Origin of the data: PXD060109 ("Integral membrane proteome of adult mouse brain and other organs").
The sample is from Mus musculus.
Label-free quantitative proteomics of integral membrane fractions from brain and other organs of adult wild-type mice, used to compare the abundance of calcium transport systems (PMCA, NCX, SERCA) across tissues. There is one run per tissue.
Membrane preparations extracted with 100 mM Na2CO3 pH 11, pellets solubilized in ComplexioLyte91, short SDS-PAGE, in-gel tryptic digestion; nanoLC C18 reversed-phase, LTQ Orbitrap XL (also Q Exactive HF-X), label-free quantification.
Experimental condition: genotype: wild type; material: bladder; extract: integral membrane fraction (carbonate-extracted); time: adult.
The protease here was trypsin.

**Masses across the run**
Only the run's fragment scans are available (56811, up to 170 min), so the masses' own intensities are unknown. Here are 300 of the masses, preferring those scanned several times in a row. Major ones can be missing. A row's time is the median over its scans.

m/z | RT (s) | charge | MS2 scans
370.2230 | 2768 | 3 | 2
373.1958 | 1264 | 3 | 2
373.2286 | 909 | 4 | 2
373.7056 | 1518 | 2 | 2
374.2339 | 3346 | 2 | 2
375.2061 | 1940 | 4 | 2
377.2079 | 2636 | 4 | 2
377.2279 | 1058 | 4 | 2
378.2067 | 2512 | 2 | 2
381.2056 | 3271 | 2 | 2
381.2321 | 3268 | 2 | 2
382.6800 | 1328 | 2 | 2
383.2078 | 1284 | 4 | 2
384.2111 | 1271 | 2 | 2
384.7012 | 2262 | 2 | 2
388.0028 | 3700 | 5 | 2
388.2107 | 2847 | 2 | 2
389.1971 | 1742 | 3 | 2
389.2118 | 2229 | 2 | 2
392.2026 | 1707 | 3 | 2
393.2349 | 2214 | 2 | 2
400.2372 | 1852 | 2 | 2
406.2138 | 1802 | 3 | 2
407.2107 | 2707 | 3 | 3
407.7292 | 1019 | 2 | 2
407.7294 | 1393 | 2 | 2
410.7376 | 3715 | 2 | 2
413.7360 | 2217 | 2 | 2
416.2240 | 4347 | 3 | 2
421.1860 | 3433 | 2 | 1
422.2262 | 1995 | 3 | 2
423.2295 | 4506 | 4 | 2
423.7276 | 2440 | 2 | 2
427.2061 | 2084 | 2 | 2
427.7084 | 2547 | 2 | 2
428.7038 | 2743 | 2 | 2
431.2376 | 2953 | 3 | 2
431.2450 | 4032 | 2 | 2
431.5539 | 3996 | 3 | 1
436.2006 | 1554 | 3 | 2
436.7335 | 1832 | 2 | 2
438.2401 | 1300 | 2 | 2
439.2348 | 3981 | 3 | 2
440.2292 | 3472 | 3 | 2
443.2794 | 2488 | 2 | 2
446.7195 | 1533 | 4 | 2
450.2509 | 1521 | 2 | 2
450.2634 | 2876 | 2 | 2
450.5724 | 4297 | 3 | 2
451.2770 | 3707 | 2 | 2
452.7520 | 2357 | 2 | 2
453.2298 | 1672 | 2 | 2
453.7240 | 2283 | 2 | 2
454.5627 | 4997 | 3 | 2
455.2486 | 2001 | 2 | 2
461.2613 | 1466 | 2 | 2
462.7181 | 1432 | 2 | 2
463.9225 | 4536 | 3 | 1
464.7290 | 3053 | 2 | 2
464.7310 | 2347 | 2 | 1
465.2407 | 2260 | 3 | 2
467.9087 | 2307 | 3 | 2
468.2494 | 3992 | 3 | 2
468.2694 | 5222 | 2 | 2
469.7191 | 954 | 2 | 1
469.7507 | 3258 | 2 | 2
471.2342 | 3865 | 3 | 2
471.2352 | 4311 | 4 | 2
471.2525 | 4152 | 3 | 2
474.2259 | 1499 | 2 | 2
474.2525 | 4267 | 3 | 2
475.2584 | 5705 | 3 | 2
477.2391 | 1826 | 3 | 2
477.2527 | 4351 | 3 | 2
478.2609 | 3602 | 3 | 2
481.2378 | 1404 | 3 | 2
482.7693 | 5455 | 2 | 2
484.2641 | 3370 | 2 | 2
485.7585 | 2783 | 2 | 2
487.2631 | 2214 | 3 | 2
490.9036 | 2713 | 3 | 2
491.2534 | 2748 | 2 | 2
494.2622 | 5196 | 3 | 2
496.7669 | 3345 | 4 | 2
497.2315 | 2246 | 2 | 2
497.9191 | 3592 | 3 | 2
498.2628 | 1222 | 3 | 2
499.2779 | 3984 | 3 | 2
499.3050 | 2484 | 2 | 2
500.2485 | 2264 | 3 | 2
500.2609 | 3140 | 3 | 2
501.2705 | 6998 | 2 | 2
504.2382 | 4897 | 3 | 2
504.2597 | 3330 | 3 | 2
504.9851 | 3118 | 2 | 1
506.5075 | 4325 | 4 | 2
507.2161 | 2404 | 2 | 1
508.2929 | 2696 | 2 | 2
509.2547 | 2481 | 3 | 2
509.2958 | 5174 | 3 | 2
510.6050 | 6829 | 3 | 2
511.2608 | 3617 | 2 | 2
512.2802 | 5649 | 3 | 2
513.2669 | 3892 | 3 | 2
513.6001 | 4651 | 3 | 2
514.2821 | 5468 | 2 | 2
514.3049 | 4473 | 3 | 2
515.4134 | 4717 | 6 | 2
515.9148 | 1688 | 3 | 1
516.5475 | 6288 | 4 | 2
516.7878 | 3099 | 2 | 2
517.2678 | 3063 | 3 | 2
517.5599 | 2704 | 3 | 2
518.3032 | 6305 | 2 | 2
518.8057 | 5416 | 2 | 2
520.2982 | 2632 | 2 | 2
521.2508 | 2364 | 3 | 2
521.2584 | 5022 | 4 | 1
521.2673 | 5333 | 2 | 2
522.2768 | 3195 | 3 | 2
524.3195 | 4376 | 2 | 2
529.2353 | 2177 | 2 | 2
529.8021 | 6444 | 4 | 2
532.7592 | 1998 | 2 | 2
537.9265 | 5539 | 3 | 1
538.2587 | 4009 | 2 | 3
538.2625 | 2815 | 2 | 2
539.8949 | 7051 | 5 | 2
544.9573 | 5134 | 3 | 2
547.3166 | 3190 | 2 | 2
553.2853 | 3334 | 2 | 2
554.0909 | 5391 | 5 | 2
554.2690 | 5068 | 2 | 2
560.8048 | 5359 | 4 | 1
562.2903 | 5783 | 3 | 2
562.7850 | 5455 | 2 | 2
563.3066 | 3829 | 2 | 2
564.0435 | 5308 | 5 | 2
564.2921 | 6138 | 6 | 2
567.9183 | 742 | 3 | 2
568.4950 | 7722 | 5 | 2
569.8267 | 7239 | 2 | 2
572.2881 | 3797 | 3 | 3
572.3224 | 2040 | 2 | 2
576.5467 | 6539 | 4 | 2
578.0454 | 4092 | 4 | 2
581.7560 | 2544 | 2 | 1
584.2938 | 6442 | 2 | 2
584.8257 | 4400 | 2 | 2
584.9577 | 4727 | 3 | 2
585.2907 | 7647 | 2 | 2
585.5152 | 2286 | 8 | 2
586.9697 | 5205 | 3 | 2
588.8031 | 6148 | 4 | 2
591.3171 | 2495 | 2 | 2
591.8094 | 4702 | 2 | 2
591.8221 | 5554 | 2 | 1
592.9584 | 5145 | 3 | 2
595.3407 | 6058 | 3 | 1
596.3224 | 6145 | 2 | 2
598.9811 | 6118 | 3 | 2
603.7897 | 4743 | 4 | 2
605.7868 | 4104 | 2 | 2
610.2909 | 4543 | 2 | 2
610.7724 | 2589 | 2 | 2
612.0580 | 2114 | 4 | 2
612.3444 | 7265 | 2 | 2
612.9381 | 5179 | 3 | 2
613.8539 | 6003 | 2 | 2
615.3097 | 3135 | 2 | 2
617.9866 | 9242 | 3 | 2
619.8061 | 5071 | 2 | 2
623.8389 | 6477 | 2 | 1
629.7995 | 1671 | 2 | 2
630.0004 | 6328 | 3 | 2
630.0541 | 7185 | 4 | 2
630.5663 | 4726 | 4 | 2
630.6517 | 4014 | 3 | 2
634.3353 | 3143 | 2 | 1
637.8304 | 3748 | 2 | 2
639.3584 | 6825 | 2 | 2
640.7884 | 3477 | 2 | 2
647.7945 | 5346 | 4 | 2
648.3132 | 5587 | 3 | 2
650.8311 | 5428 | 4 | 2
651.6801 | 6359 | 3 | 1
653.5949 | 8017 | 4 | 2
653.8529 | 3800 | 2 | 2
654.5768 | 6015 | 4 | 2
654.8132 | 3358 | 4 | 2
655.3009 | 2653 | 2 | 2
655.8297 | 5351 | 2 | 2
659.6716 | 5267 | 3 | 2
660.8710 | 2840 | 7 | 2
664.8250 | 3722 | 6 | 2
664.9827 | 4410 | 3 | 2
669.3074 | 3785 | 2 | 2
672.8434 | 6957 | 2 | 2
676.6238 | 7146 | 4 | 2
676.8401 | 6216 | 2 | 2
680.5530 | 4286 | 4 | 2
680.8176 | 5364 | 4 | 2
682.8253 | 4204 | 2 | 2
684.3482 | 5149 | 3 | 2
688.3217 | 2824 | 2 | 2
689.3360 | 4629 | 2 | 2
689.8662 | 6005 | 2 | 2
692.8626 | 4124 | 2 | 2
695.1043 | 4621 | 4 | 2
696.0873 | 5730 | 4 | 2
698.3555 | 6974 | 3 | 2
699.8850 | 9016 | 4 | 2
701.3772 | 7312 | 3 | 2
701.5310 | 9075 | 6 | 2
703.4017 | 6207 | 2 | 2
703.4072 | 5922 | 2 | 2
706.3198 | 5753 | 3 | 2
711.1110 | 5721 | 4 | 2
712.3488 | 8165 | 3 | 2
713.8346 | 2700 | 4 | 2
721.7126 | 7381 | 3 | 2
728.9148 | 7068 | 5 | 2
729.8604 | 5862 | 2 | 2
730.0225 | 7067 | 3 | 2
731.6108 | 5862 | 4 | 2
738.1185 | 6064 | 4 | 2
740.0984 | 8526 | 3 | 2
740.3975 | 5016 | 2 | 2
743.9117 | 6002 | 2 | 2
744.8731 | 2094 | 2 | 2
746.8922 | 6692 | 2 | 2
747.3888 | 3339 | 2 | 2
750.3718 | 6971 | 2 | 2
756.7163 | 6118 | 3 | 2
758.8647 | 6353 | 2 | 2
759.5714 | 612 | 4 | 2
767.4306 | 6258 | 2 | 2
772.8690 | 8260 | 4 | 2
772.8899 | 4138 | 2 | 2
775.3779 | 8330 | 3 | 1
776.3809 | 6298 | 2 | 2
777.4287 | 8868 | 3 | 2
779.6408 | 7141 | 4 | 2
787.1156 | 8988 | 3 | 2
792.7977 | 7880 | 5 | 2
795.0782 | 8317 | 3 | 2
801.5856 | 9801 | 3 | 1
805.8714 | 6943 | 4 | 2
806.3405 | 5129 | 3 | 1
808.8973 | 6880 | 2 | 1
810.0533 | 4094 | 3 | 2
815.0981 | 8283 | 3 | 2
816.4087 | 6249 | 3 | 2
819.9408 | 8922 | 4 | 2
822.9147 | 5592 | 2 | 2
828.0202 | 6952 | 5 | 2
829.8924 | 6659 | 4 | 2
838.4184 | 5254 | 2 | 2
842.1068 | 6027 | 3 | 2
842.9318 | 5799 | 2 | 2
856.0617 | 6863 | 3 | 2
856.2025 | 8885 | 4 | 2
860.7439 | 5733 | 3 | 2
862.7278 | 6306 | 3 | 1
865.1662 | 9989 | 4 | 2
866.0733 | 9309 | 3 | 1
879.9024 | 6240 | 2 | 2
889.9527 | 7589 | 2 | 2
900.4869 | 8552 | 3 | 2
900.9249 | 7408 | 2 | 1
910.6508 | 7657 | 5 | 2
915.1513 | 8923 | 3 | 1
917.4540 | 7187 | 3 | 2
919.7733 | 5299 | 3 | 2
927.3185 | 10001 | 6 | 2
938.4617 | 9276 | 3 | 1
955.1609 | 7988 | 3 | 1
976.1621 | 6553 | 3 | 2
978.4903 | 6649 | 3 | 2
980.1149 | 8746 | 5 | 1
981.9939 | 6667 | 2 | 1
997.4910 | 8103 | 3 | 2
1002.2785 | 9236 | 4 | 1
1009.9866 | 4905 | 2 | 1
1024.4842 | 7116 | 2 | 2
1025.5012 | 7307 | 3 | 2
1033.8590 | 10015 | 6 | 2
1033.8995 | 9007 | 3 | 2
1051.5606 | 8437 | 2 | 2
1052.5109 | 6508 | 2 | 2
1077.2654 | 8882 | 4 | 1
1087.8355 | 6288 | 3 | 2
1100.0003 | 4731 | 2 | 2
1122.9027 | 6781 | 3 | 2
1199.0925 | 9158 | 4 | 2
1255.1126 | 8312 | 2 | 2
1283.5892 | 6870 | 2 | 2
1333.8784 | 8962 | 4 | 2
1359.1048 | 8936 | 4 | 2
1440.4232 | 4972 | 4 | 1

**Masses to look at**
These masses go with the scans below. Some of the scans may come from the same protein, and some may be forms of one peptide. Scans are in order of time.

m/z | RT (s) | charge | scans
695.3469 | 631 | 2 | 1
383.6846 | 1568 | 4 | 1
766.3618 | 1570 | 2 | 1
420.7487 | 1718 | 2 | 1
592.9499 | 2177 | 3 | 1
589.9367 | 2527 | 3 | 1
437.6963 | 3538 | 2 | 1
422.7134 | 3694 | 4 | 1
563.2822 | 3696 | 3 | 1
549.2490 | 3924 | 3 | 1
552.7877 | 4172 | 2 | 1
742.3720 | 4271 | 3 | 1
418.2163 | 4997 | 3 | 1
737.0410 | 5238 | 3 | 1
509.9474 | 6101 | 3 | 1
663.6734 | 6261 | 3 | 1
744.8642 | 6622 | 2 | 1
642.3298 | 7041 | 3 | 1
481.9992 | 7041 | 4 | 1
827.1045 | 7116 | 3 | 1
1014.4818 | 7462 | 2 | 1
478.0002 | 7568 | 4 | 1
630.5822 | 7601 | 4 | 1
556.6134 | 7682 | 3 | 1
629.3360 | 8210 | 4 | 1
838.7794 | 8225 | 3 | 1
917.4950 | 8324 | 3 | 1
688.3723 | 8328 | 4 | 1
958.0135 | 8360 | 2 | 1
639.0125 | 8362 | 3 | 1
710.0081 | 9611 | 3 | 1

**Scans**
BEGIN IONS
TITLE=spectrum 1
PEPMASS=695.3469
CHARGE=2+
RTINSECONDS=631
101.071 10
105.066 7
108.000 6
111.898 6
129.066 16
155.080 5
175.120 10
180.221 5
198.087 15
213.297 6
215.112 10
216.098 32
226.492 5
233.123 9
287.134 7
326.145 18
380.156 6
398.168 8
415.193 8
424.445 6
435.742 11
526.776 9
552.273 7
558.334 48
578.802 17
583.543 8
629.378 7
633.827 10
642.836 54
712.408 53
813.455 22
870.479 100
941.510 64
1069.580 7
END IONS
Ions assigned: no ion series assigned
Call: no peptide assigned

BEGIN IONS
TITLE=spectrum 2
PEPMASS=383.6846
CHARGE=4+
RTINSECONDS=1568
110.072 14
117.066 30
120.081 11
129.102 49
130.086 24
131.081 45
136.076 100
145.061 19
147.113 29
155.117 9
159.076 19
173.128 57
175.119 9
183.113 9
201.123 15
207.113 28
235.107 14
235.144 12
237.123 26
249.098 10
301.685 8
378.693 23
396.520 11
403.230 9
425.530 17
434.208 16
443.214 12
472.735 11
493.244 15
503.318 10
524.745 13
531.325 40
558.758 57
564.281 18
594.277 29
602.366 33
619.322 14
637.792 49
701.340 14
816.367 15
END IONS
Ions assigned:
mz,ion
147.11,y1+ +K
493.24,y4+ +C(cam)SV
564.28,y5+ +A
701.34,y6+ +H
816.37,y7+ +D
472.74,y8++ +K
558.76,y10++ +GD
594.28,y11++ +A
396.52,y11+++
637.79,y12++ +S
425.53,y12+++
145.06,b2+ +GS
129.10,y1-H2O+
130.09,y1-NH3+
117.07,a2+
110.07,imm(H)
Call: GSLSAGDKDHAC(cam)SVK [99%]

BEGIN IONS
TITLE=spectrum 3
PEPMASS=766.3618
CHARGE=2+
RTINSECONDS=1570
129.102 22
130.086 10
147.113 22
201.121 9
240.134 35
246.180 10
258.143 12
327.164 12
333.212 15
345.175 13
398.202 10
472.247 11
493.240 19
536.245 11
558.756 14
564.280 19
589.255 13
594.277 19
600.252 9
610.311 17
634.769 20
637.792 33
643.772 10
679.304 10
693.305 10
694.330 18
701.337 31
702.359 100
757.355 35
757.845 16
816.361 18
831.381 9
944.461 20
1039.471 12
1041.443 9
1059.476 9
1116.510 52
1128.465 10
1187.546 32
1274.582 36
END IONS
The same neutral mass as scan 2, in a different charge state and at about the same time. The peaks in common include that scan's y1+, y4+, y5+, y6+, y7+, y10++, y11++ and y12++.
Ions assigned:
mz,ion
147.11,y1+ +K
246.18,y2+ +V
333.21,y3+ +S
493.24,y4+ +C(cam)
564.28,y5+ +A
701.34,y6+ +H
816.36,y7+ +D
944.46,y8+ +K
1059.48,y9+ +D
1116.51,y10+ +G
558.76,y10++
1187.55,y11+ +A
594.28,y11++
1274.58,y12+ +S
637.79,y12++
694.33,y13++ +L
258.14,b3+ +GSL
345.18,b4+ +S
831.38,b9+
1039.47,b11+ +HA
600.25,b12++ +C(cam)
643.77,b13++ +S
693.31,b14++ +V
129.10,y1-H2O+
130.09,y1-NH3+
240.13,b3-H2O+
327.16,b4-H2O+
398.20,b5-H2O+
634.77,b13-H2O++
757.36,precursor-H2O++
757.85,precursor-NH3++
201.12,SL internal
Call: GSLSAGDKDHAC(cam)SVK [99%]

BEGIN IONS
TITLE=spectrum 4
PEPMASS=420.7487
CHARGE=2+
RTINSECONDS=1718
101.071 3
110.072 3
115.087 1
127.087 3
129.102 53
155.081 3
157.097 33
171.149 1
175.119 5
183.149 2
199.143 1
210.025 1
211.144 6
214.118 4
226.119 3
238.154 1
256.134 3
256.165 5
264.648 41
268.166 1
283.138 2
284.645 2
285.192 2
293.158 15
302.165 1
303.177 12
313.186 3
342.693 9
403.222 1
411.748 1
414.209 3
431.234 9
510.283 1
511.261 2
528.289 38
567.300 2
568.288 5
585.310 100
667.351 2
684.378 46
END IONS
Ions assigned: no ion series assigned
Call: no confident match
Several fragments fit a peptide of similar m/z: GVVGPQGAR, 2+, precursor 420.74. Ions: b2+ 157.10, y1+ 175.12, b3+ 256.17, y3+ 303.18, b4+ 313.19, y4+ 431.23, y5+ 528.29, y6+ 585.31, y7+ 684.38

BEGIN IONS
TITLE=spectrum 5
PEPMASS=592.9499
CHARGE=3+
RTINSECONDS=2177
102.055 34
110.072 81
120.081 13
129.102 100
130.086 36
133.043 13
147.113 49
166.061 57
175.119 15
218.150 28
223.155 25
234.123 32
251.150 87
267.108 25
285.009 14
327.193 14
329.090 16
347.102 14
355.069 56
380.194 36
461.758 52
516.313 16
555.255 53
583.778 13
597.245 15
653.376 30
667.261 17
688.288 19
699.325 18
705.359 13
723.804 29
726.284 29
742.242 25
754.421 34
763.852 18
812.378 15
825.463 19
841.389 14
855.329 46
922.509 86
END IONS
Ions assigned:
mz,ion
147.11,y1+ +K
218.15,y2+ +A
516.31,y5+ +NAL
653.38,y6+ +H
327.19,y6++
754.42,y7+ +T
825.46,y8+ +A
922.51,y9+ +P
461.76,y9++
699.33,y13++
763.85,y14++ +E
555.26,y15+++ +H
251.15,b2+ +IH
380.19,b3+ +E
597.25,b5+ +GC(cam)
726.28,b6+ +E
855.33,b7+ +E
688.29,b12++
723.80,b13++ +A
129.10,y1-H2O+
130.09,y1-NH3+
223.16,a2+
267.11,HE internal
329.09,EGC(cam)-H2O internal
347.10,EGC(cam) internal
102.06,imm(E)
110.07,imm(H)
133.04,imm(C(cam))
Call: IHEGC(cam)EEPATHNALAK [99%]

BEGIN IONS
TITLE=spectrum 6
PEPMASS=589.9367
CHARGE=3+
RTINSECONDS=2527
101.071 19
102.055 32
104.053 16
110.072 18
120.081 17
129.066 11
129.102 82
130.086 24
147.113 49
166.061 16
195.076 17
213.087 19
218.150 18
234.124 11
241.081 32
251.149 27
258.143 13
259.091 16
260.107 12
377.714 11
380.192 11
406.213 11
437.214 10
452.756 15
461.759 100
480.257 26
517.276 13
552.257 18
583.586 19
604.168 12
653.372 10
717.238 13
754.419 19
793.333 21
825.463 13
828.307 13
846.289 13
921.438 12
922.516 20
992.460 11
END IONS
Against scan 5, the neutral mass is about 9.04 Da lighter. Shared peaks include that scan's b3+, y1+, y2+, y6+, y7+, y8+, y9+ and y9++. Shifted by that mass: scan 5's b7+ to 846.29.
Ions assigned:
mz,ion
147.11,y1+ +K
218.15,y2+ +A
653.37,y6+
754.42,y7+ +T
377.71,y7++
825.46,y8+ +A
922.52,y9+ +P
461.76,y9++
251.15,b2+ +IH
380.19,b3+ +E
437.21,b4+ +G
846.29,b7+ +C(triox)EE
129.10,y1-H2O+
130.09,y1-NH3+
452.76,y9-H2O++
517.28,y10-H2O++
241.08,EE-H2O internal
259.09,EE internal
102.06,imm(E)
110.07,imm(H)
Call: IHEGC(triox)EEPATHNALAK [85%]; else anything else [15%]

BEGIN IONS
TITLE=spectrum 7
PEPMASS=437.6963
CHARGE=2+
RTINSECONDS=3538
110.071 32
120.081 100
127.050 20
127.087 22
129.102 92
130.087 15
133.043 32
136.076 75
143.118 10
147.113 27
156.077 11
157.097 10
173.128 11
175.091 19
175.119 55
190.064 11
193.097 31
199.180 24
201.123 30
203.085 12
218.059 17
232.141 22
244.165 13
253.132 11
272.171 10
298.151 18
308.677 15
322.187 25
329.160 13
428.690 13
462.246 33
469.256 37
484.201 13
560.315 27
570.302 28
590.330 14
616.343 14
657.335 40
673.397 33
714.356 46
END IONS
Ions assigned:
mz,ion
175.12,y1+ +R
322.19,y2+ +F
469.26,y3+ +F
570.30,y4+ +T
657.34,y5+ +S
714.36,y6+ +G
218.06,b2+ +C(cam)G
133.04,a1+
190.06,a2+
428.69,precursor-H2O++
120.08,imm(F)
Call: C(cam)GSTFFR [99%]

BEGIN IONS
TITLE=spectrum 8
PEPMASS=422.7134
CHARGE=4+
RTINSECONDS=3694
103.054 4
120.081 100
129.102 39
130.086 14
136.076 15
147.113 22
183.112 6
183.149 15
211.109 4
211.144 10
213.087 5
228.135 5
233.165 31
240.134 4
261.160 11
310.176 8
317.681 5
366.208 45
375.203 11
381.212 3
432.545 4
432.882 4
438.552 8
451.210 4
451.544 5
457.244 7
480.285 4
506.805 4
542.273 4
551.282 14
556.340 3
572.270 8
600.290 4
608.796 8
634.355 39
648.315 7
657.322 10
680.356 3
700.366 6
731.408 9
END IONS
Ions assigned:
mz,ion
147.11,y1+ +K
310.18,y2+ +Y
457.24,y3+ +F
572.27,y4+ +D
700.37,y5+ +K
551.28,y9++
608.80,y10++ +D
657.32,y11++ +P
438.55,y11+++
261.16,b2+ +FL
375.20,b3+ +N
129.10,y1-H2O+
130.09,y1-NH3+
542.27,y9-H2O++
648.32,y11-H2O++
233.17,a2+
213.09,PD internal
228.14,LN internal
120.08,imm(F)
136.08,imm(Y)
Call: FLNPDGSEKKDFYK [99%]

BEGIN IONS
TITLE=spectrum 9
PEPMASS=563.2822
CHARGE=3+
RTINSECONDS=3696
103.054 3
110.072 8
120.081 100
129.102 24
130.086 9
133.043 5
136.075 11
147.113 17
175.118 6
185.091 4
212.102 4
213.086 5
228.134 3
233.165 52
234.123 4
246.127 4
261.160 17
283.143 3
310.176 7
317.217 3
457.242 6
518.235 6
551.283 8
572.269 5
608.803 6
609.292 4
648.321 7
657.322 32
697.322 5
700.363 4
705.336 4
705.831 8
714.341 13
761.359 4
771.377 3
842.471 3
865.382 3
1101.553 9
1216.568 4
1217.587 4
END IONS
Same neutral mass as scan 8, in a different charge state and at about the same time. Shared peaks include scan 8's y1+, y2+, y3+, y4+, y5+, y9++, y10++ and y11++.
Ions assigned:
mz,ion
147.11,y1+ +K
310.18,y2+ +Y
457.24,y3+ +F
572.27,y4+ +D
700.36,y5+ +K
1101.55,y9+
551.28,y9++
1216.57,y10+ +D
608.80,y10++
657.32,y11++ +P
714.34,y12++ +N
261.16,b2+ +FL
771.38,b13++
129.10,y1-H2O+
130.09,y1-NH3+
648.32,y11-H2O++
705.34,y12-H2O++
705.83,y12-NH3++
233.17,a2+
185.09,PD-CO internal
212.10,NP internal
213.09,PD internal
228.13,LN internal
120.08,imm(F)
136.08,imm(Y)
Call: FLNPDGSEKKDFYK [99%]

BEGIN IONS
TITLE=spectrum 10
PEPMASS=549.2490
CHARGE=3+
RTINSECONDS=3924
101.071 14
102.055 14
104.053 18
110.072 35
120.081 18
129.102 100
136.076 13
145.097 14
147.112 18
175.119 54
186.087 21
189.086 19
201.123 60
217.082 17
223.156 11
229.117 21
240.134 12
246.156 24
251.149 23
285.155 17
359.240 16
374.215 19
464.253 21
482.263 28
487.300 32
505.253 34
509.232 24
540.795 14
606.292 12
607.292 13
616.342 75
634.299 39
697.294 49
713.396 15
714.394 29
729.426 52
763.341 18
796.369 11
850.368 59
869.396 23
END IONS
Ions assigned:
mz,ion
175.12,y1+ +R
246.16,y2+ +A
374.22,y3+ +Q
505.25,y4+ +M
634.30,y5+ +E
763.34,y6+ +E
850.37,y7+ +S
251.15,b2+ +HL
509.23,b4+ +EE
697.29,b6+ +MG
796.37,b7+ +V
223.16,a2+
101.07,imm(Q)
102.06,imm(E)
104.05,imm(M)
110.07,imm(H)
Call: HLEEMGVSEEMQAR [99%]

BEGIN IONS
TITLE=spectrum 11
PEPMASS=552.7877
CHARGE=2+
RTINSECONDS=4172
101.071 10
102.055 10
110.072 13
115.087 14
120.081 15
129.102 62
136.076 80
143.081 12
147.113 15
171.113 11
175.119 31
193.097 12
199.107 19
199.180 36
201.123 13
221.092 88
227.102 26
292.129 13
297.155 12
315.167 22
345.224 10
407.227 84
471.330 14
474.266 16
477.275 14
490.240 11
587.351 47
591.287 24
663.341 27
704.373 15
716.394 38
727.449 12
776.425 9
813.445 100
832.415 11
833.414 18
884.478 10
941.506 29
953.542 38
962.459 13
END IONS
Ions assigned:
mz,ion
175.12,y1+ +R
345.22,y3+ +VA
474.27,y4+ +E
587.35,y5+ +L
716.39,y6+ +E
813.45,y7+ +P
407.23,y7++
884.48,y8+ +A
941.51,y9+ +G
221.09,b2+ +YG
292.13,b3+ +A
193.10,a2+
171.11,VA internal
199.11,PE-CO internal
227.10,PE internal
102.06,imm(E)
136.08,imm(Y)
Call: YGAPELEVAR [99%]

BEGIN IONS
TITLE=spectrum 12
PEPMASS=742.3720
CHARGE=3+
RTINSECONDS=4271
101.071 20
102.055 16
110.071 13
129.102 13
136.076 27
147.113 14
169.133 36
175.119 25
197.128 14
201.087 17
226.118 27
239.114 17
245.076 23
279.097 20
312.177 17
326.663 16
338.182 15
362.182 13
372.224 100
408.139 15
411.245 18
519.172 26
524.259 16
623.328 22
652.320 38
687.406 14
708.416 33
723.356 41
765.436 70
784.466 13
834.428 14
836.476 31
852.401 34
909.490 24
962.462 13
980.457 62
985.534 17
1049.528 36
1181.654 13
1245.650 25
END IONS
Ions assigned:
mz,ion
147.11,y1+ +K
372.22,y3+ +PQ
687.41,y6+ +TTL
1049.53,y9+ +SQM(ox)
1245.65,y11+ +PV
623.33,y11++
239.11,b2+ +HT
338.18,b3+ +V
524.26,b4+ +W
652.32,b5+ +Q
326.66,b5++
723.36,b6+ +A
362.18,b6++
852.40,b7+ +E
980.46,b8+ +Q
129.10,y1-H2O+
985.53,y9-CH4SO+
1181.65,y11-CH4SO+
169.13,PV-CO internal
197.13,PV internal
201.09,AE internal
226.12,QP internal
101.07,imm(Q)
102.06,imm(E)
110.07,imm(H)
Call: HTVWQAEQPVSQM(ox)TTLPQK [99%]

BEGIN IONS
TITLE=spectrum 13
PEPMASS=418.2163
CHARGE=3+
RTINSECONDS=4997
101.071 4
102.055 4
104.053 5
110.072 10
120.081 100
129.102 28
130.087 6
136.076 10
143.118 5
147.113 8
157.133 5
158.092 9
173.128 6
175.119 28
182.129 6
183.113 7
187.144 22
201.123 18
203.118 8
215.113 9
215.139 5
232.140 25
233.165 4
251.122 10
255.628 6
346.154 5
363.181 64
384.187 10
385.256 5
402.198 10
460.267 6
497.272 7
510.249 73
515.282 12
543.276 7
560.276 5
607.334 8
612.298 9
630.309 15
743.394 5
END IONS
Ions assigned:
mz,ion
175.12,y1+ +R
232.14,y2+ +G
363.18,y3+ +M
510.25,y4+ +F
255.63,y4++
543.28,b5+
630.31,b6+ +S
743.39,b7+ +L
158.09,y1-NH3+
215.11,y2-NH3+
346.15,y3-NH3+
612.30,b6-H2O+
201.12,a2+
515.28,a5+
402.20,KGES internal
102.06,imm(E)
104.05,imm(M)
120.08,imm(F)
Call: DIKGESLFMGR [99%]

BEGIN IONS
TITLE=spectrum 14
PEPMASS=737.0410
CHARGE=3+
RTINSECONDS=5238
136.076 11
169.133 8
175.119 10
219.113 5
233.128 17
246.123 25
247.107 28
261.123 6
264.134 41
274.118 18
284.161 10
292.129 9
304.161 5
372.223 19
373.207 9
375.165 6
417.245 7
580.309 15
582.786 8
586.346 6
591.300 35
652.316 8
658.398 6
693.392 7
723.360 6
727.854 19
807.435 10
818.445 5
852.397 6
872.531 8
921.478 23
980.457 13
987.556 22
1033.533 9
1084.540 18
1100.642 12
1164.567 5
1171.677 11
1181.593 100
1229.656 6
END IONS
Compared with scan 12, this peptide measures about 15.99 Da lighter. Recurring here: scan 12's b5+, b6+, b7+, b8+ and y3+. Shifted by that mass: that scan's y9+ to 1033.53, y11+ to 1229.66.
Ions assigned:
mz,ion
372.22,y3+ +PQK
586.35,y5+ +TL
818.45,y7+ +MT
1033.53,y9+ +SQ
1229.66,y11+ +PV
652.32,b5+
723.36,b6+ +A
852.40,b7+ +E
980.46,b8+ +Q
Call: HTVWQAEQPVSQMTTLPQK [90%]
Probably co-isolated: QYPYNNLYLER, 2+, precursor 736.86. Ions: y1+ 175.12, b2+ 292.13, y2+ 304.16, y3+ 417.25, y4+ 580.31, y5+ 693.39, y6+ 807.44, y7+ 921.48, y8+ 1084.54, y9+ 1181.59

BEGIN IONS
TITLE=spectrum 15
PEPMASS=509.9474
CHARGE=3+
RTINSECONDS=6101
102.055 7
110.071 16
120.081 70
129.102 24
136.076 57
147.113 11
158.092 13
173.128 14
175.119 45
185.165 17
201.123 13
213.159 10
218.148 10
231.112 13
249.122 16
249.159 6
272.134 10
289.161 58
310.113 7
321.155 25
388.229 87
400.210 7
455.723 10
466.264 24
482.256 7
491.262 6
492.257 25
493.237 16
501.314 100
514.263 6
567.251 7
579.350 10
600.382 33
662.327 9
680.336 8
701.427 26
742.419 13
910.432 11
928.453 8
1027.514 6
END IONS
Ions assigned:
mz,ion
175.12,y1+ +R
289.16,y3+ +GG
388.23,y4+ +V
501.31,y5+ +L
600.38,y6+ +V
701.43,y7+ +T
567.25,b5+
680.34,b6+ +I
928.45,b8+ +FT
1027.51,b9+ +V
514.26,b9++
158.09,y1-NH3+
272.13,y3-NH3+
662.33,b6-H2O+
455.72,b8-H2O++
102.06,a1+
173.13,TV-CO internal
185.17,VL-CO internal
201.12,TV internal
213.16,VL internal
231.11,FT-H2O internal
249.12,FT internal
310.11,HGD internal
110.07,imm(H)
120.08,imm(F)
Call: EKHGDIFTVLVGGR [99%]

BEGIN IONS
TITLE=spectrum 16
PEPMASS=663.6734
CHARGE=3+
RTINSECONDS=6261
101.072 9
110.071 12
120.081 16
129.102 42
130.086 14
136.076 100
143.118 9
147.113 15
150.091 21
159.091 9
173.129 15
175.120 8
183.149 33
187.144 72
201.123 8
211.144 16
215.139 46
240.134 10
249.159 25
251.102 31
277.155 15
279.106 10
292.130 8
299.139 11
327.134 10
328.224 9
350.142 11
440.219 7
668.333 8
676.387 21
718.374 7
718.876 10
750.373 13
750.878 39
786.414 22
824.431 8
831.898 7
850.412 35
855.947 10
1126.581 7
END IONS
Ions assigned:
mz,ion
147.11,y1+ +K
850.41,y7+
668.33,y11++
215.14,b2+ +TL
328.22,b3+ +I
129.10,y1-H2O+
130.09,y1-NH3+
786.41,y7-CH4SO+
187.14,a2+
249.16,IY-CO internal
277.16,IY internal
299.14,YY-CO internal
327.13,YY internal
440.22,IYY internal
101.07,imm(Q)
120.08,imm(F)
136.08,imm(Y)
Call: TLIYYLDEKPPQFSM(ox)K [90%]

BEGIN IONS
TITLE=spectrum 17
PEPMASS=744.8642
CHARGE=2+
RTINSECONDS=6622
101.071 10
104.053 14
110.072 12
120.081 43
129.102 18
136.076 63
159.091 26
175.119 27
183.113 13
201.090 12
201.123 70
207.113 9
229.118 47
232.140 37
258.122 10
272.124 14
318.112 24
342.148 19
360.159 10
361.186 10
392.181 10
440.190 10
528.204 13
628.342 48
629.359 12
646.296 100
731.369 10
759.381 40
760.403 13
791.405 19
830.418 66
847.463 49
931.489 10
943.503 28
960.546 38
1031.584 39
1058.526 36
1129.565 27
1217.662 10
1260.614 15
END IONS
Ions assigned:
mz,ion
175.12,y1+ +R
232.14,y2+ +G
646.30,y6+
759.38,y7+ +L
830.42,y8+ +A
943.50,y9+ +L
1058.53,y10+ +D
1129.57,y11+ +A
1260.61,y12+ +M
229.12,b2+ +EV
360.16,b3+ +M
342.15,b3-H2O+
201.12,a2+
318.11,MAD internal
104.05,imm(M)
Call: EVMADLALPMADGR [99%]

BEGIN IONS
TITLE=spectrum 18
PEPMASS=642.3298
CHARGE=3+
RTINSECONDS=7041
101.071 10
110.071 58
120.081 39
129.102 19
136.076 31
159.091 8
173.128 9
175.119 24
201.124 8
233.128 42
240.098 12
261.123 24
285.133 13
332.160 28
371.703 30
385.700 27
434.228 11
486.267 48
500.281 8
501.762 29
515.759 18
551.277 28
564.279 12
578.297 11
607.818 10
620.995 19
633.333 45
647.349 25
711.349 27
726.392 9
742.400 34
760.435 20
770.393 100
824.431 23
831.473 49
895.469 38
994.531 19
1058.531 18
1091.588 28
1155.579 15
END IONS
Ions assigned:
mz,ion
175.12,y1+ +R
564.28,y4+ +LM(ox)E
711.35,y5+ +F
824.43,y6+ +I
895.47,y7+ +A
1058.53,y8+ +Y
1155.58,y9+ +P
578.30,y9++
486.27,b4+
633.33,b5+ +F
770.39,b6+ +H
385.70,b6++
434.23,b7++ +P
515.76,b8++ +Y
551.28,b9++ +A
607.82,b10++ +I
500.28,y4-CH4SO+
647.35,y5-CH4SO+
760.44,y6-CH4SO+
831.47,y7-CH4SO+
994.53,y8-CH4SO+
1091.59,y9-CH4SO+
742.40,a6+
621.00,precursor-CH4SO+++
233.13,PY-CO internal
261.12,PY internal
285.13,FH internal
332.16,PYA internal
110.07,imm(H)
120.08,imm(F)
136.08,imm(Y)
Call: TRLDFHPYAIFLM(ox)ER [99%]

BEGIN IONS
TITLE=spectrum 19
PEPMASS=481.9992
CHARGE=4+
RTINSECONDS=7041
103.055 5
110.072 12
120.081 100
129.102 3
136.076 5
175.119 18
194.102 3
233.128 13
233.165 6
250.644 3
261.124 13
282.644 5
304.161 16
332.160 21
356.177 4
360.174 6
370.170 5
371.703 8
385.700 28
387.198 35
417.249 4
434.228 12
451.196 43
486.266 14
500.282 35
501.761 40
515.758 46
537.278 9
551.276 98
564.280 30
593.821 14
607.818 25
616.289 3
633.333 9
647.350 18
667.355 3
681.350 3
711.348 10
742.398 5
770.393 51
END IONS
Same neutral mass as scan 18, at another charge and at about the same time. Recurring here: that scan's b6++, b7++, b8++, b9++, b10++, y1+, y4+ and y5+.
Ions assigned:
mz,ion
175.12,y1+ +R
304.16,y2+ +E
451.20,y3+ +M(ox)
564.28,y4+ +L
282.64,y4++
711.35,y5+ +F
356.18,y5++
486.27,b4+
633.33,b5+ +F
770.39,b6+ +H
385.70,b6++
434.23,b7++ +P
515.76,b8++ +Y
551.28,b9++ +A
607.82,b10++ +I
681.35,b11++ +F
387.20,y3-CH4SO+
500.28,y4-CH4SO+
250.64,y4-CH4SO++
647.35,y5-CH4SO+
742.40,a6+
233.13,PY-CO internal
261.12,PY internal
332.16,PYA internal
110.07,imm(H)
120.08,imm(F)
136.08,imm(Y)
Call: TRLDFHPYAIFLM(ox)ER [99%]

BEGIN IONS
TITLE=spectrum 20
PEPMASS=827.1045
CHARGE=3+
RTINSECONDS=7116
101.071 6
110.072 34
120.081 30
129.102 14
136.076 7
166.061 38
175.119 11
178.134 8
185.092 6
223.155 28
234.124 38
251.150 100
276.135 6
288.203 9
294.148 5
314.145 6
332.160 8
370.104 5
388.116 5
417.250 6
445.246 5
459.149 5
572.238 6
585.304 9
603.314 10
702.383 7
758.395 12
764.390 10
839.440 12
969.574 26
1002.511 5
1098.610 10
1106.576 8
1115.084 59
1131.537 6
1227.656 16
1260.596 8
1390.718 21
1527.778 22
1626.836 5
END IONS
Ions assigned:
mz,ion
175.12,y1+ +R
288.20,y2+ +L
417.25,y3+ +E
969.57,y8+
1098.61,y9+ +E
1227.66,y10+ +E
1390.72,y11+ +Y
1527.78,y12+ +H
764.39,y12++
1626.84,y13+ +V
1115.08,y19++
251.15,b2+ +LH
1106.58,y19-NH3++
223.16,a2+
185.09,PS internal
332.16,PSF internal
445.25,PSFL internal
603.31,PSFLSA internal
101.07,imm(Q)
110.07,imm(H)
120.08,imm(F)
136.08,imm(Y)
Call: LHPSFLSAVHYEEPTIQIELR [99%]

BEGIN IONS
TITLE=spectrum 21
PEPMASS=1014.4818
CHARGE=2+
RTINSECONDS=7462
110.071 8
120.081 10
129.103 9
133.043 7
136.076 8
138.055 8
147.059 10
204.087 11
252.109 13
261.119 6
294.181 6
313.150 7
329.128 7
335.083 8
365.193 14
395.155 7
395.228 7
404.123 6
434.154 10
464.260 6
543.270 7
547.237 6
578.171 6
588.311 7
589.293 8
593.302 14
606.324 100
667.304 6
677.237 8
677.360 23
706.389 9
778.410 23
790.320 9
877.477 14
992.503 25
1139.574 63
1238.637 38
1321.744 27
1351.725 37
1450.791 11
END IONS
Ions assigned:
mz,ion
294.18,y2+ +FK
395.23,y3+ +T
606.32,y5+ +PN
677.36,y6+ +A
778.41,y7+ +T
877.48,y8+ +V
992.50,y9+ +D
1139.57,y10+ +F
1238.64,y11+ +V
1351.73,y12+ +L
1450.79,y13+ +V
404.12,b4+
578.17,b5+ +C(pam)
677.24,b6+ +V
790.32,b7+ +L
129.10,y1-H2O+
588.31,y5-H2O+
589.29,y5-NH3+
313.15,PNT internal
335.08,C(cam)C(pam) internal
434.15,C(cam)C(pam)V internal
547.24,C(cam)C(pam)VL internal
120.08,imm(F)
133.04,imm(C(cam))
Call: GADC(cam)C(pam)VLVFDVTAPNTFK [90%]

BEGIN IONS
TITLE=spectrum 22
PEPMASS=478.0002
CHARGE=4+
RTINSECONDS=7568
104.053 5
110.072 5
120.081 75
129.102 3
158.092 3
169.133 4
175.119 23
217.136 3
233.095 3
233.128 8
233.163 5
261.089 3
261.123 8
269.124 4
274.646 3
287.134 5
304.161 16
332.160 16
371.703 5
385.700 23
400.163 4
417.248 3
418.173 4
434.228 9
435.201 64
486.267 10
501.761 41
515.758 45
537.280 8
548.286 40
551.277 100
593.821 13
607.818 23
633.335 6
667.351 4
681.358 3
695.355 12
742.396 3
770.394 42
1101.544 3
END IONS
Against scan 18, this peptide measures about 16.00 Da lighter. The peaks in common include scan 18's b5+, b6+, b6++, b7++, b8++, b9++, b10++ and y1+. Moved by the same mass: scan 18's y4+ to 548.29, y5+ to 695.36.
Ions assigned:
mz,ion
175.12,y1+ +R
304.16,y2+ +E
435.20,y3+ +M
548.29,y4+ +L
274.65,y4++
695.36,y5+ +F
486.27,b4+
633.34,b5+ +F
770.39,b6+ +H
385.70,b6++
434.23,b7++ +P
515.76,b8++ +Y
1101.54,b9+ +A
551.28,b9++
607.82,b10++ +I
681.36,b11++ +F
158.09,y1-NH3+
287.13,y2-NH3+
418.17,y3-NH3+
742.40,a6+
233.10,ME-CO internal
233.13,PY-CO internal
261.09,ME internal
261.12,PY internal
332.16,PYA internal
400.16,DFH internal
104.05,imm(M)
110.07,imm(H)
120.08,imm(F)
Call: TRLDFHPYAIFLMER [99%]

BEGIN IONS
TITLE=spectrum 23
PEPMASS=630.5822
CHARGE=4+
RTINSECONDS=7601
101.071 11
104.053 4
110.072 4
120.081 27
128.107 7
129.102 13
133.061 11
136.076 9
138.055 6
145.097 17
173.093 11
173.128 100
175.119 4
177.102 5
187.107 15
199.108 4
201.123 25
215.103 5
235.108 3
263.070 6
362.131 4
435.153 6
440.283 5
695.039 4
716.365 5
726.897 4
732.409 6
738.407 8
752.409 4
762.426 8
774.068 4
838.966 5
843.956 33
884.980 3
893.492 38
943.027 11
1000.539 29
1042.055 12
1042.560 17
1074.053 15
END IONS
Ions assigned: no ion series assigned
Call: none found

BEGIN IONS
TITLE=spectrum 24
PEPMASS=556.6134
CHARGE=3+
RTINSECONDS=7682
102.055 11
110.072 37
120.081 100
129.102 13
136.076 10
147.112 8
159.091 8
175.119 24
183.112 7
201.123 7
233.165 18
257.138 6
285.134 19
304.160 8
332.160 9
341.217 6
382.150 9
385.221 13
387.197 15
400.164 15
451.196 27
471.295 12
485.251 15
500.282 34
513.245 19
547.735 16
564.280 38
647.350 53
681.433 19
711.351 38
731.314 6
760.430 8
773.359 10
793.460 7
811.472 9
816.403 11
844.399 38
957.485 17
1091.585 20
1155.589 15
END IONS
Against scan 18, the neutral mass is about 257.15 Da lighter. The peaks in common include scan 18's y1+, y4+, y5+ and y9+. Moved by the same mass: that scan's b6+ to 513.25 (b4+ here).
Ions assigned:
mz,ion
175.12,y1+ +R
304.16,y2+ +E
451.20,y3+ +M(ox)
564.28,y4+ +L
711.35,y5+ +F
1155.59,y9+
513.25,b4+
773.36,b6+ +PY
844.40,b7+ +A
957.49,b8+ +I
387.20,y3-CH4SO+
500.28,y4-CH4SO+
647.35,y5-CH4SO+
760.43,y6-CH4SO+
1091.59,y9-CH4SO+
201.12,a2+
485.25,a4+
816.40,a7+
257.14,FH-CO internal
285.13,FH internal
332.16,PYA internal
400.16,DFH internal
102.06,imm(E)
110.07,imm(H)
120.08,imm(F)
136.08,imm(Y)
Call: LDFHPYAIFLM(ox)ER [99%]

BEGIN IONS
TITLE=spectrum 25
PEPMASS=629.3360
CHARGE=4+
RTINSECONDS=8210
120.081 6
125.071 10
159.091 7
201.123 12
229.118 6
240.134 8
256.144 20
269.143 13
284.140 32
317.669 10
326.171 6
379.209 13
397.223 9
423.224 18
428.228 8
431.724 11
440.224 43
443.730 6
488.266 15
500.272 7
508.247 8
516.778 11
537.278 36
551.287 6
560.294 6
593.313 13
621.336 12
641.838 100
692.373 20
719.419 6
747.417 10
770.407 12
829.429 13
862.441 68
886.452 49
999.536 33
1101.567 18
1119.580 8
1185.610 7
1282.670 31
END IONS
Ions assigned:
mz,ion
379.21,y3+ +FGR
508.25,y4+ +E
621.34,y5+ +L
692.37,y6+ +A
829.43,y7+ +H
886.45,y8+ +G
443.73,y8++
999.54,y9+ +L
500.27,y9++
1185.61,y10+ +W
593.31,y10++
1282.67,y11+ +P
641.84,y11++
428.23,y11+++
770.41,y14++ +GSI
440.22,b4+
537.28,b5+ +P
269.14,b5++
317.67,b6++ +P
747.42,b7+ +L
862.44,b8+ +D
431.72,b8++
488.27,b9++ +L
516.78,b10++ +G
1119.58,b11+ +S
560.29,b11++
1101.57,b11-H2O+
551.29,b11-H2O++
719.42,a7+
201.12,SI internal
229.12,LD internal
256.14,PW-CO internal
284.14,PW internal
326.17,PLD internal
397.22,IPW internal
423.22,PPLD internal
120.08,imm(F)
159.09,imm(W)
Call: RPGEPPLDLGSIPWLGHALEFGR [99%]

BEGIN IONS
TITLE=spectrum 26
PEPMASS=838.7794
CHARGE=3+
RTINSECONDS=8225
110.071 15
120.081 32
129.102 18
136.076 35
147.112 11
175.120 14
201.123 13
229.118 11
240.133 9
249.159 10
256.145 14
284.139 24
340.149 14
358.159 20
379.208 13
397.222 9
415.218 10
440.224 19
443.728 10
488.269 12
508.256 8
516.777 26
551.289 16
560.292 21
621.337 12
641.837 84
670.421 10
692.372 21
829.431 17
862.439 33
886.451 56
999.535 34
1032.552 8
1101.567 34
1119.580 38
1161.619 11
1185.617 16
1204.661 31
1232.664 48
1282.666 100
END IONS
The same neutral mass as scan 25, in a different charge state and at about the same time. The peaks in common include that scan's y6+, y7+, y8+, y8++, y9+, y10+, y11+ and y11++.
Ions assigned:
mz,ion
175.12,y1+ +R
379.21,y3+ +FG
508.26,y4+ +E
621.34,y5+ +L
692.37,y6+ +A
829.43,y7+ +H
415.22,y7++
886.45,y8+ +G
443.73,y8++
999.54,y9+ +L
1185.62,y10+ +W
1282.67,y11+ +P
641.84,y11++
440.22,b4+
862.44,b8+
488.27,b9++ +L
1032.55,b10+ +G
516.78,b10++
1119.58,b11+ +S
560.29,b11++
1232.66,b12+ +I
1101.57,b11-H2O+
551.29,b11-H2O++
1204.66,a12+
201.12,SI internal
229.12,LD internal
256.15,PW-CO internal
284.14,PW internal
397.22,IPW internal
110.07,imm(H)
120.08,imm(F)
Call: RPGEPPLDLGSIPWLGHALEFGR [99%]

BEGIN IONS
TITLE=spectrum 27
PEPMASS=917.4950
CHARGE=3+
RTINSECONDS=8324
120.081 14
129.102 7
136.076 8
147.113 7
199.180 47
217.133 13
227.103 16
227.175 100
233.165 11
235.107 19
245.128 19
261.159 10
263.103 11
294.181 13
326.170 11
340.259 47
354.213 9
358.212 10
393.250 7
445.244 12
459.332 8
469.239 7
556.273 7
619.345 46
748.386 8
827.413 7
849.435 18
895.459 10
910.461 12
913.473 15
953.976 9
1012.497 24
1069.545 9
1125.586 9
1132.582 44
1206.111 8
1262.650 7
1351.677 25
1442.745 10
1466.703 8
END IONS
Ions assigned:
mz,ion
147.11,y1+ +K
294.18,y2+ +F
393.25,y3+ +V
619.35,y5+ +PE
748.39,y6+ +E
849.44,y7+ +T
1012.50,y8+ +Y
1125.59,y9+ +I
1351.68,y11+ +PE
1466.70,y12+ +D
910.46,y15++ +PQK
953.98,y16++ +S
1132.58,y19++ +PFL
1206.11,y20++ +F
1262.65,y21++ +L
227.18,b2+ +LL
340.26,b3+ +L
129.10,y1-H2O+
199.18,a2+
217.13,FP-CO internal
227.10,PE internal
233.17,LF-CO internal
245.13,FP internal
261.16,LF internal
326.17,PEV internal
354.21,PQK internal
358.21,LFP internal
445.24,PFLS internal
469.24,PQKD internal
120.08,imm(F)
136.08,imm(Y)
Call: LLLFPFLSPQKDPEIYTEPEVFK [99%]

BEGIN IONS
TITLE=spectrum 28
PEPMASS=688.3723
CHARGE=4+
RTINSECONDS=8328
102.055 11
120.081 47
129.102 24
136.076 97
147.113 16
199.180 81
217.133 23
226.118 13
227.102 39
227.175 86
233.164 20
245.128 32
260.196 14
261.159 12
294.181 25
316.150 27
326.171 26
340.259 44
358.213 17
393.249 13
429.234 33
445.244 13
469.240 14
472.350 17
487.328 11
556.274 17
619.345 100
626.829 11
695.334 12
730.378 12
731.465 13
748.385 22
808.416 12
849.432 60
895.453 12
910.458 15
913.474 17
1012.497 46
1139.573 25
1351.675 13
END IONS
The same neutral mass as scan 27, in a different charge state and at about the same time. Shared peaks include scan 27's y2+, y3+, y5+, y6+, y7+, y8+, y11+ and y15++.
Ions assigned:
mz,ion
147.11,y1+ +K
294.18,y2+ +F
393.25,y3+ +V
619.35,y5+ +PE
748.39,y6+ +E
849.43,y7+ +T
1012.50,y8+ +Y
1351.68,y11+ +PEI
910.46,y15++
227.18,b2+ +LL
340.26,b3+ +L
487.33,b4+ +F
129.10,y1-H2O+
730.38,y6-H2O+
199.18,a2+
217.13,FP-CO internal
226.12,PQ internal
227.10,PE internal
233.16,LF-CO internal
245.13,FP internal
261.16,LF internal
326.17,PEV internal
358.21,LFP internal
445.24,PFLS internal
469.24,PQKD internal
695.33,PQKDPE internal
102.06,imm(E)
120.08,imm(F)
136.08,imm(Y)
Call: LLLFPFLSPQKDPEIYTEPEVFK [99%]

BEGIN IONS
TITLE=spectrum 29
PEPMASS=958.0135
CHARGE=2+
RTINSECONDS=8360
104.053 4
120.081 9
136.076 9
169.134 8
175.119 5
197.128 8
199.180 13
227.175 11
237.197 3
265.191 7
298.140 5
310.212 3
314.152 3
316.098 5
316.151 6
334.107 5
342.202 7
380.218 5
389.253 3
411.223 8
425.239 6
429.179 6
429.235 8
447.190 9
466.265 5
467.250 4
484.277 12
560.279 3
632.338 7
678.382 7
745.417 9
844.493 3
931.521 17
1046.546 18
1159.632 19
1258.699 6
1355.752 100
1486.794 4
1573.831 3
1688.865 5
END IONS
Ions assigned:
mz,ion
175.12,y1+ +R
389.25,y3+ +TL
632.34,y5+ +NE
745.42,y6+ +L
844.49,y7+ +V
931.52,y8+ +S
466.27,y8++
1046.55,y9+ +D
1159.63,y10+ +L
1258.70,y11+ +V
1355.75,y12+ +P
678.38,y12++
1486.79,y13+ +M
1573.83,y14+ +S
1688.87,y15+ +D
227.18,b2+ +IL
342.20,b3+ +D
429.24,b4+ +S
560.28,b5+ +M
411.22,b4-H2O+
199.18,a2+
169.13,PV-CO internal
197.13,PV internal
298.14,LDS-H2O internal
310.21,PVL internal
316.10,DSM-H2O internal
316.15,LDS internal
334.11,DSM internal
425.24,PVLD internal
447.19,LDSM internal
104.05,imm(M)
Call: ILDSMPVLDSVLNETLR [99%]

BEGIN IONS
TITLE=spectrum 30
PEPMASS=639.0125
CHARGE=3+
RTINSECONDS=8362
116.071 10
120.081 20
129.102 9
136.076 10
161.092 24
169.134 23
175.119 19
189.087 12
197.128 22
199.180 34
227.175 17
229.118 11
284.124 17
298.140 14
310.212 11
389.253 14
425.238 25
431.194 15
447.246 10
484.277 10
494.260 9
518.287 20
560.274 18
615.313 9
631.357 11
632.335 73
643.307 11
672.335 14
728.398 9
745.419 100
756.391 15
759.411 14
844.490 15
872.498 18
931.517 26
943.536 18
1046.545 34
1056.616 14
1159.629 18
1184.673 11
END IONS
The same neutral mass as scan 29, at another charge and at about the same time. Shared peaks include scan 29's y1+, y3+, y5+, y6+, y7+, y8+, y9+ and y10+.
Ions assigned:
mz,ion
175.12,y1+ +R
389.25,y3+ +TL
518.29,y4+ +E
632.34,y5+ +N
745.42,y6+ +L
844.49,y7+ +V
931.52,y8+ +S
1046.55,y9+ +D
1159.63,y10+ +L
227.18,b2+ +IL
560.27,b5+ +DSM
756.39,b7+ +PV
615.31,y5-NH3+
728.40,y6-NH3+
199.18,a2+
169.13,PV-CO internal
197.13,PV internal
229.12,LD internal
310.21,PVL internal
425.24,PVLD internal
Call: ILDSMPVLDSVLNETLR [99%]

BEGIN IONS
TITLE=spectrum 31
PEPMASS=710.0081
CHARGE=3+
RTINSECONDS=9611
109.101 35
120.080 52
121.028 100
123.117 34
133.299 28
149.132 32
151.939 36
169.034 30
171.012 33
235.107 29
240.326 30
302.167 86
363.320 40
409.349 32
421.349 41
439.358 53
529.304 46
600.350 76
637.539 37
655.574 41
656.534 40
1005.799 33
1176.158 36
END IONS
Ions assigned: no ion series assigned
Call: none found

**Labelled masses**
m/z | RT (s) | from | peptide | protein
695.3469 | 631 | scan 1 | unknown | -
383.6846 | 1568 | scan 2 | GSLSAGDKDHAC(cam)SVK | Ptgis
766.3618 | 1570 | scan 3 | GSLSAGDKDHAC(cam)SVK | Ptgis
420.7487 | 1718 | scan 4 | unknown | -
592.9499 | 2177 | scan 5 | IHEGC(cam)EEPATHNALAK | Cltc
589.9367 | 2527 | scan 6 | IHEGC(triox)EEPATHNALAK | Cltc
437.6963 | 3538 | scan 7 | C(cam)GSTFFR | Micu2
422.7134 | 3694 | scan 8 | FLNPDGSEKKDFYK | Ptgis
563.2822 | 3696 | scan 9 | FLNPDGSEKKDFYK | Ptgis
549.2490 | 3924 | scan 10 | HLEEMGVSEEMQAR | Ptgis
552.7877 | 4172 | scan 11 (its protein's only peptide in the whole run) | YGAPELEVAR | Serinc5 (rests on one peptide)
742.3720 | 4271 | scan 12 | HTVWQAEQPVSQM(ox)TTLPQK | Ptgis
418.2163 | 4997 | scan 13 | DIKGESLFMGR | Tacstd2
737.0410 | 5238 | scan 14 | HTVWQAEQPVSQMTTLPQK | Ptgis
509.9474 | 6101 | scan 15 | EKHGDIFTVLVGGR | Ptgis
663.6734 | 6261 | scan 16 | TLIYYLDEKPPQFSM(ox)K | Tacstd2
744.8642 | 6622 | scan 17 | EVMADLALPMADGR | Ptgis
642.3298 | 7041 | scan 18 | TRLDFHPYAIFLM(ox)ER | Ptgis
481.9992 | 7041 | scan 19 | TRLDFHPYAIFLM(ox)ER | Ptgis
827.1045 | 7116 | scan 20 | LHPSFLSAVHYEEPTIQIELR | Tacstd2
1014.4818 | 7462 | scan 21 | GADC(cam)C(pam)VLVFDVTAPNTFK | Rab7a
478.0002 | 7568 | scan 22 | TRLDFHPYAIFLMER | Ptgis
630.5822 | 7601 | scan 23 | unknown | -
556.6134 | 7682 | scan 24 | LDFHPYAIFLM(ox)ER | Ptgis
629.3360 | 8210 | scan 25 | RPGEPPLDLGSIPWLGHALEFGR | Ptgis
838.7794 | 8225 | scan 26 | RPGEPPLDLGSIPWLGHALEFGR | Ptgis
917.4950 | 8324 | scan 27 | LLLFPFLSPQKDPEIYTEPEVFK | Ptgis
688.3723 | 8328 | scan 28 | LLLFPFLSPQKDPEIYTEPEVFK | Ptgis
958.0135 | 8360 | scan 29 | ILDSMPVLDSVLNETLR | Ptgis
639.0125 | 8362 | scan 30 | ILDSMPVLDSVLNETLR | Ptgis
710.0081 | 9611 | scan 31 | unknown | -

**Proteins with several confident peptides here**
- Scans 2, 3, 8, 9, 10, 12, 14, 15, 17, 18, 19, 22, 24, 25, 26, 27, 28, 29 and 30: 11 peptides of Prostacyclin synthase (Ptgis, O35074). These scans cover residues 27-49, 60-73, 93-107, 221-235, 263-276, 316-351, 361-374, 384-406 and 410-423 of its 501 residues.
- Scans 13, 16 and 20: 3 peptides of Tumor-associated calcium signal transducer 2 (Tacstd2, Q8BGV3). These scans cover residues 180-200, 223-233 and 250-265 of its 317 residues.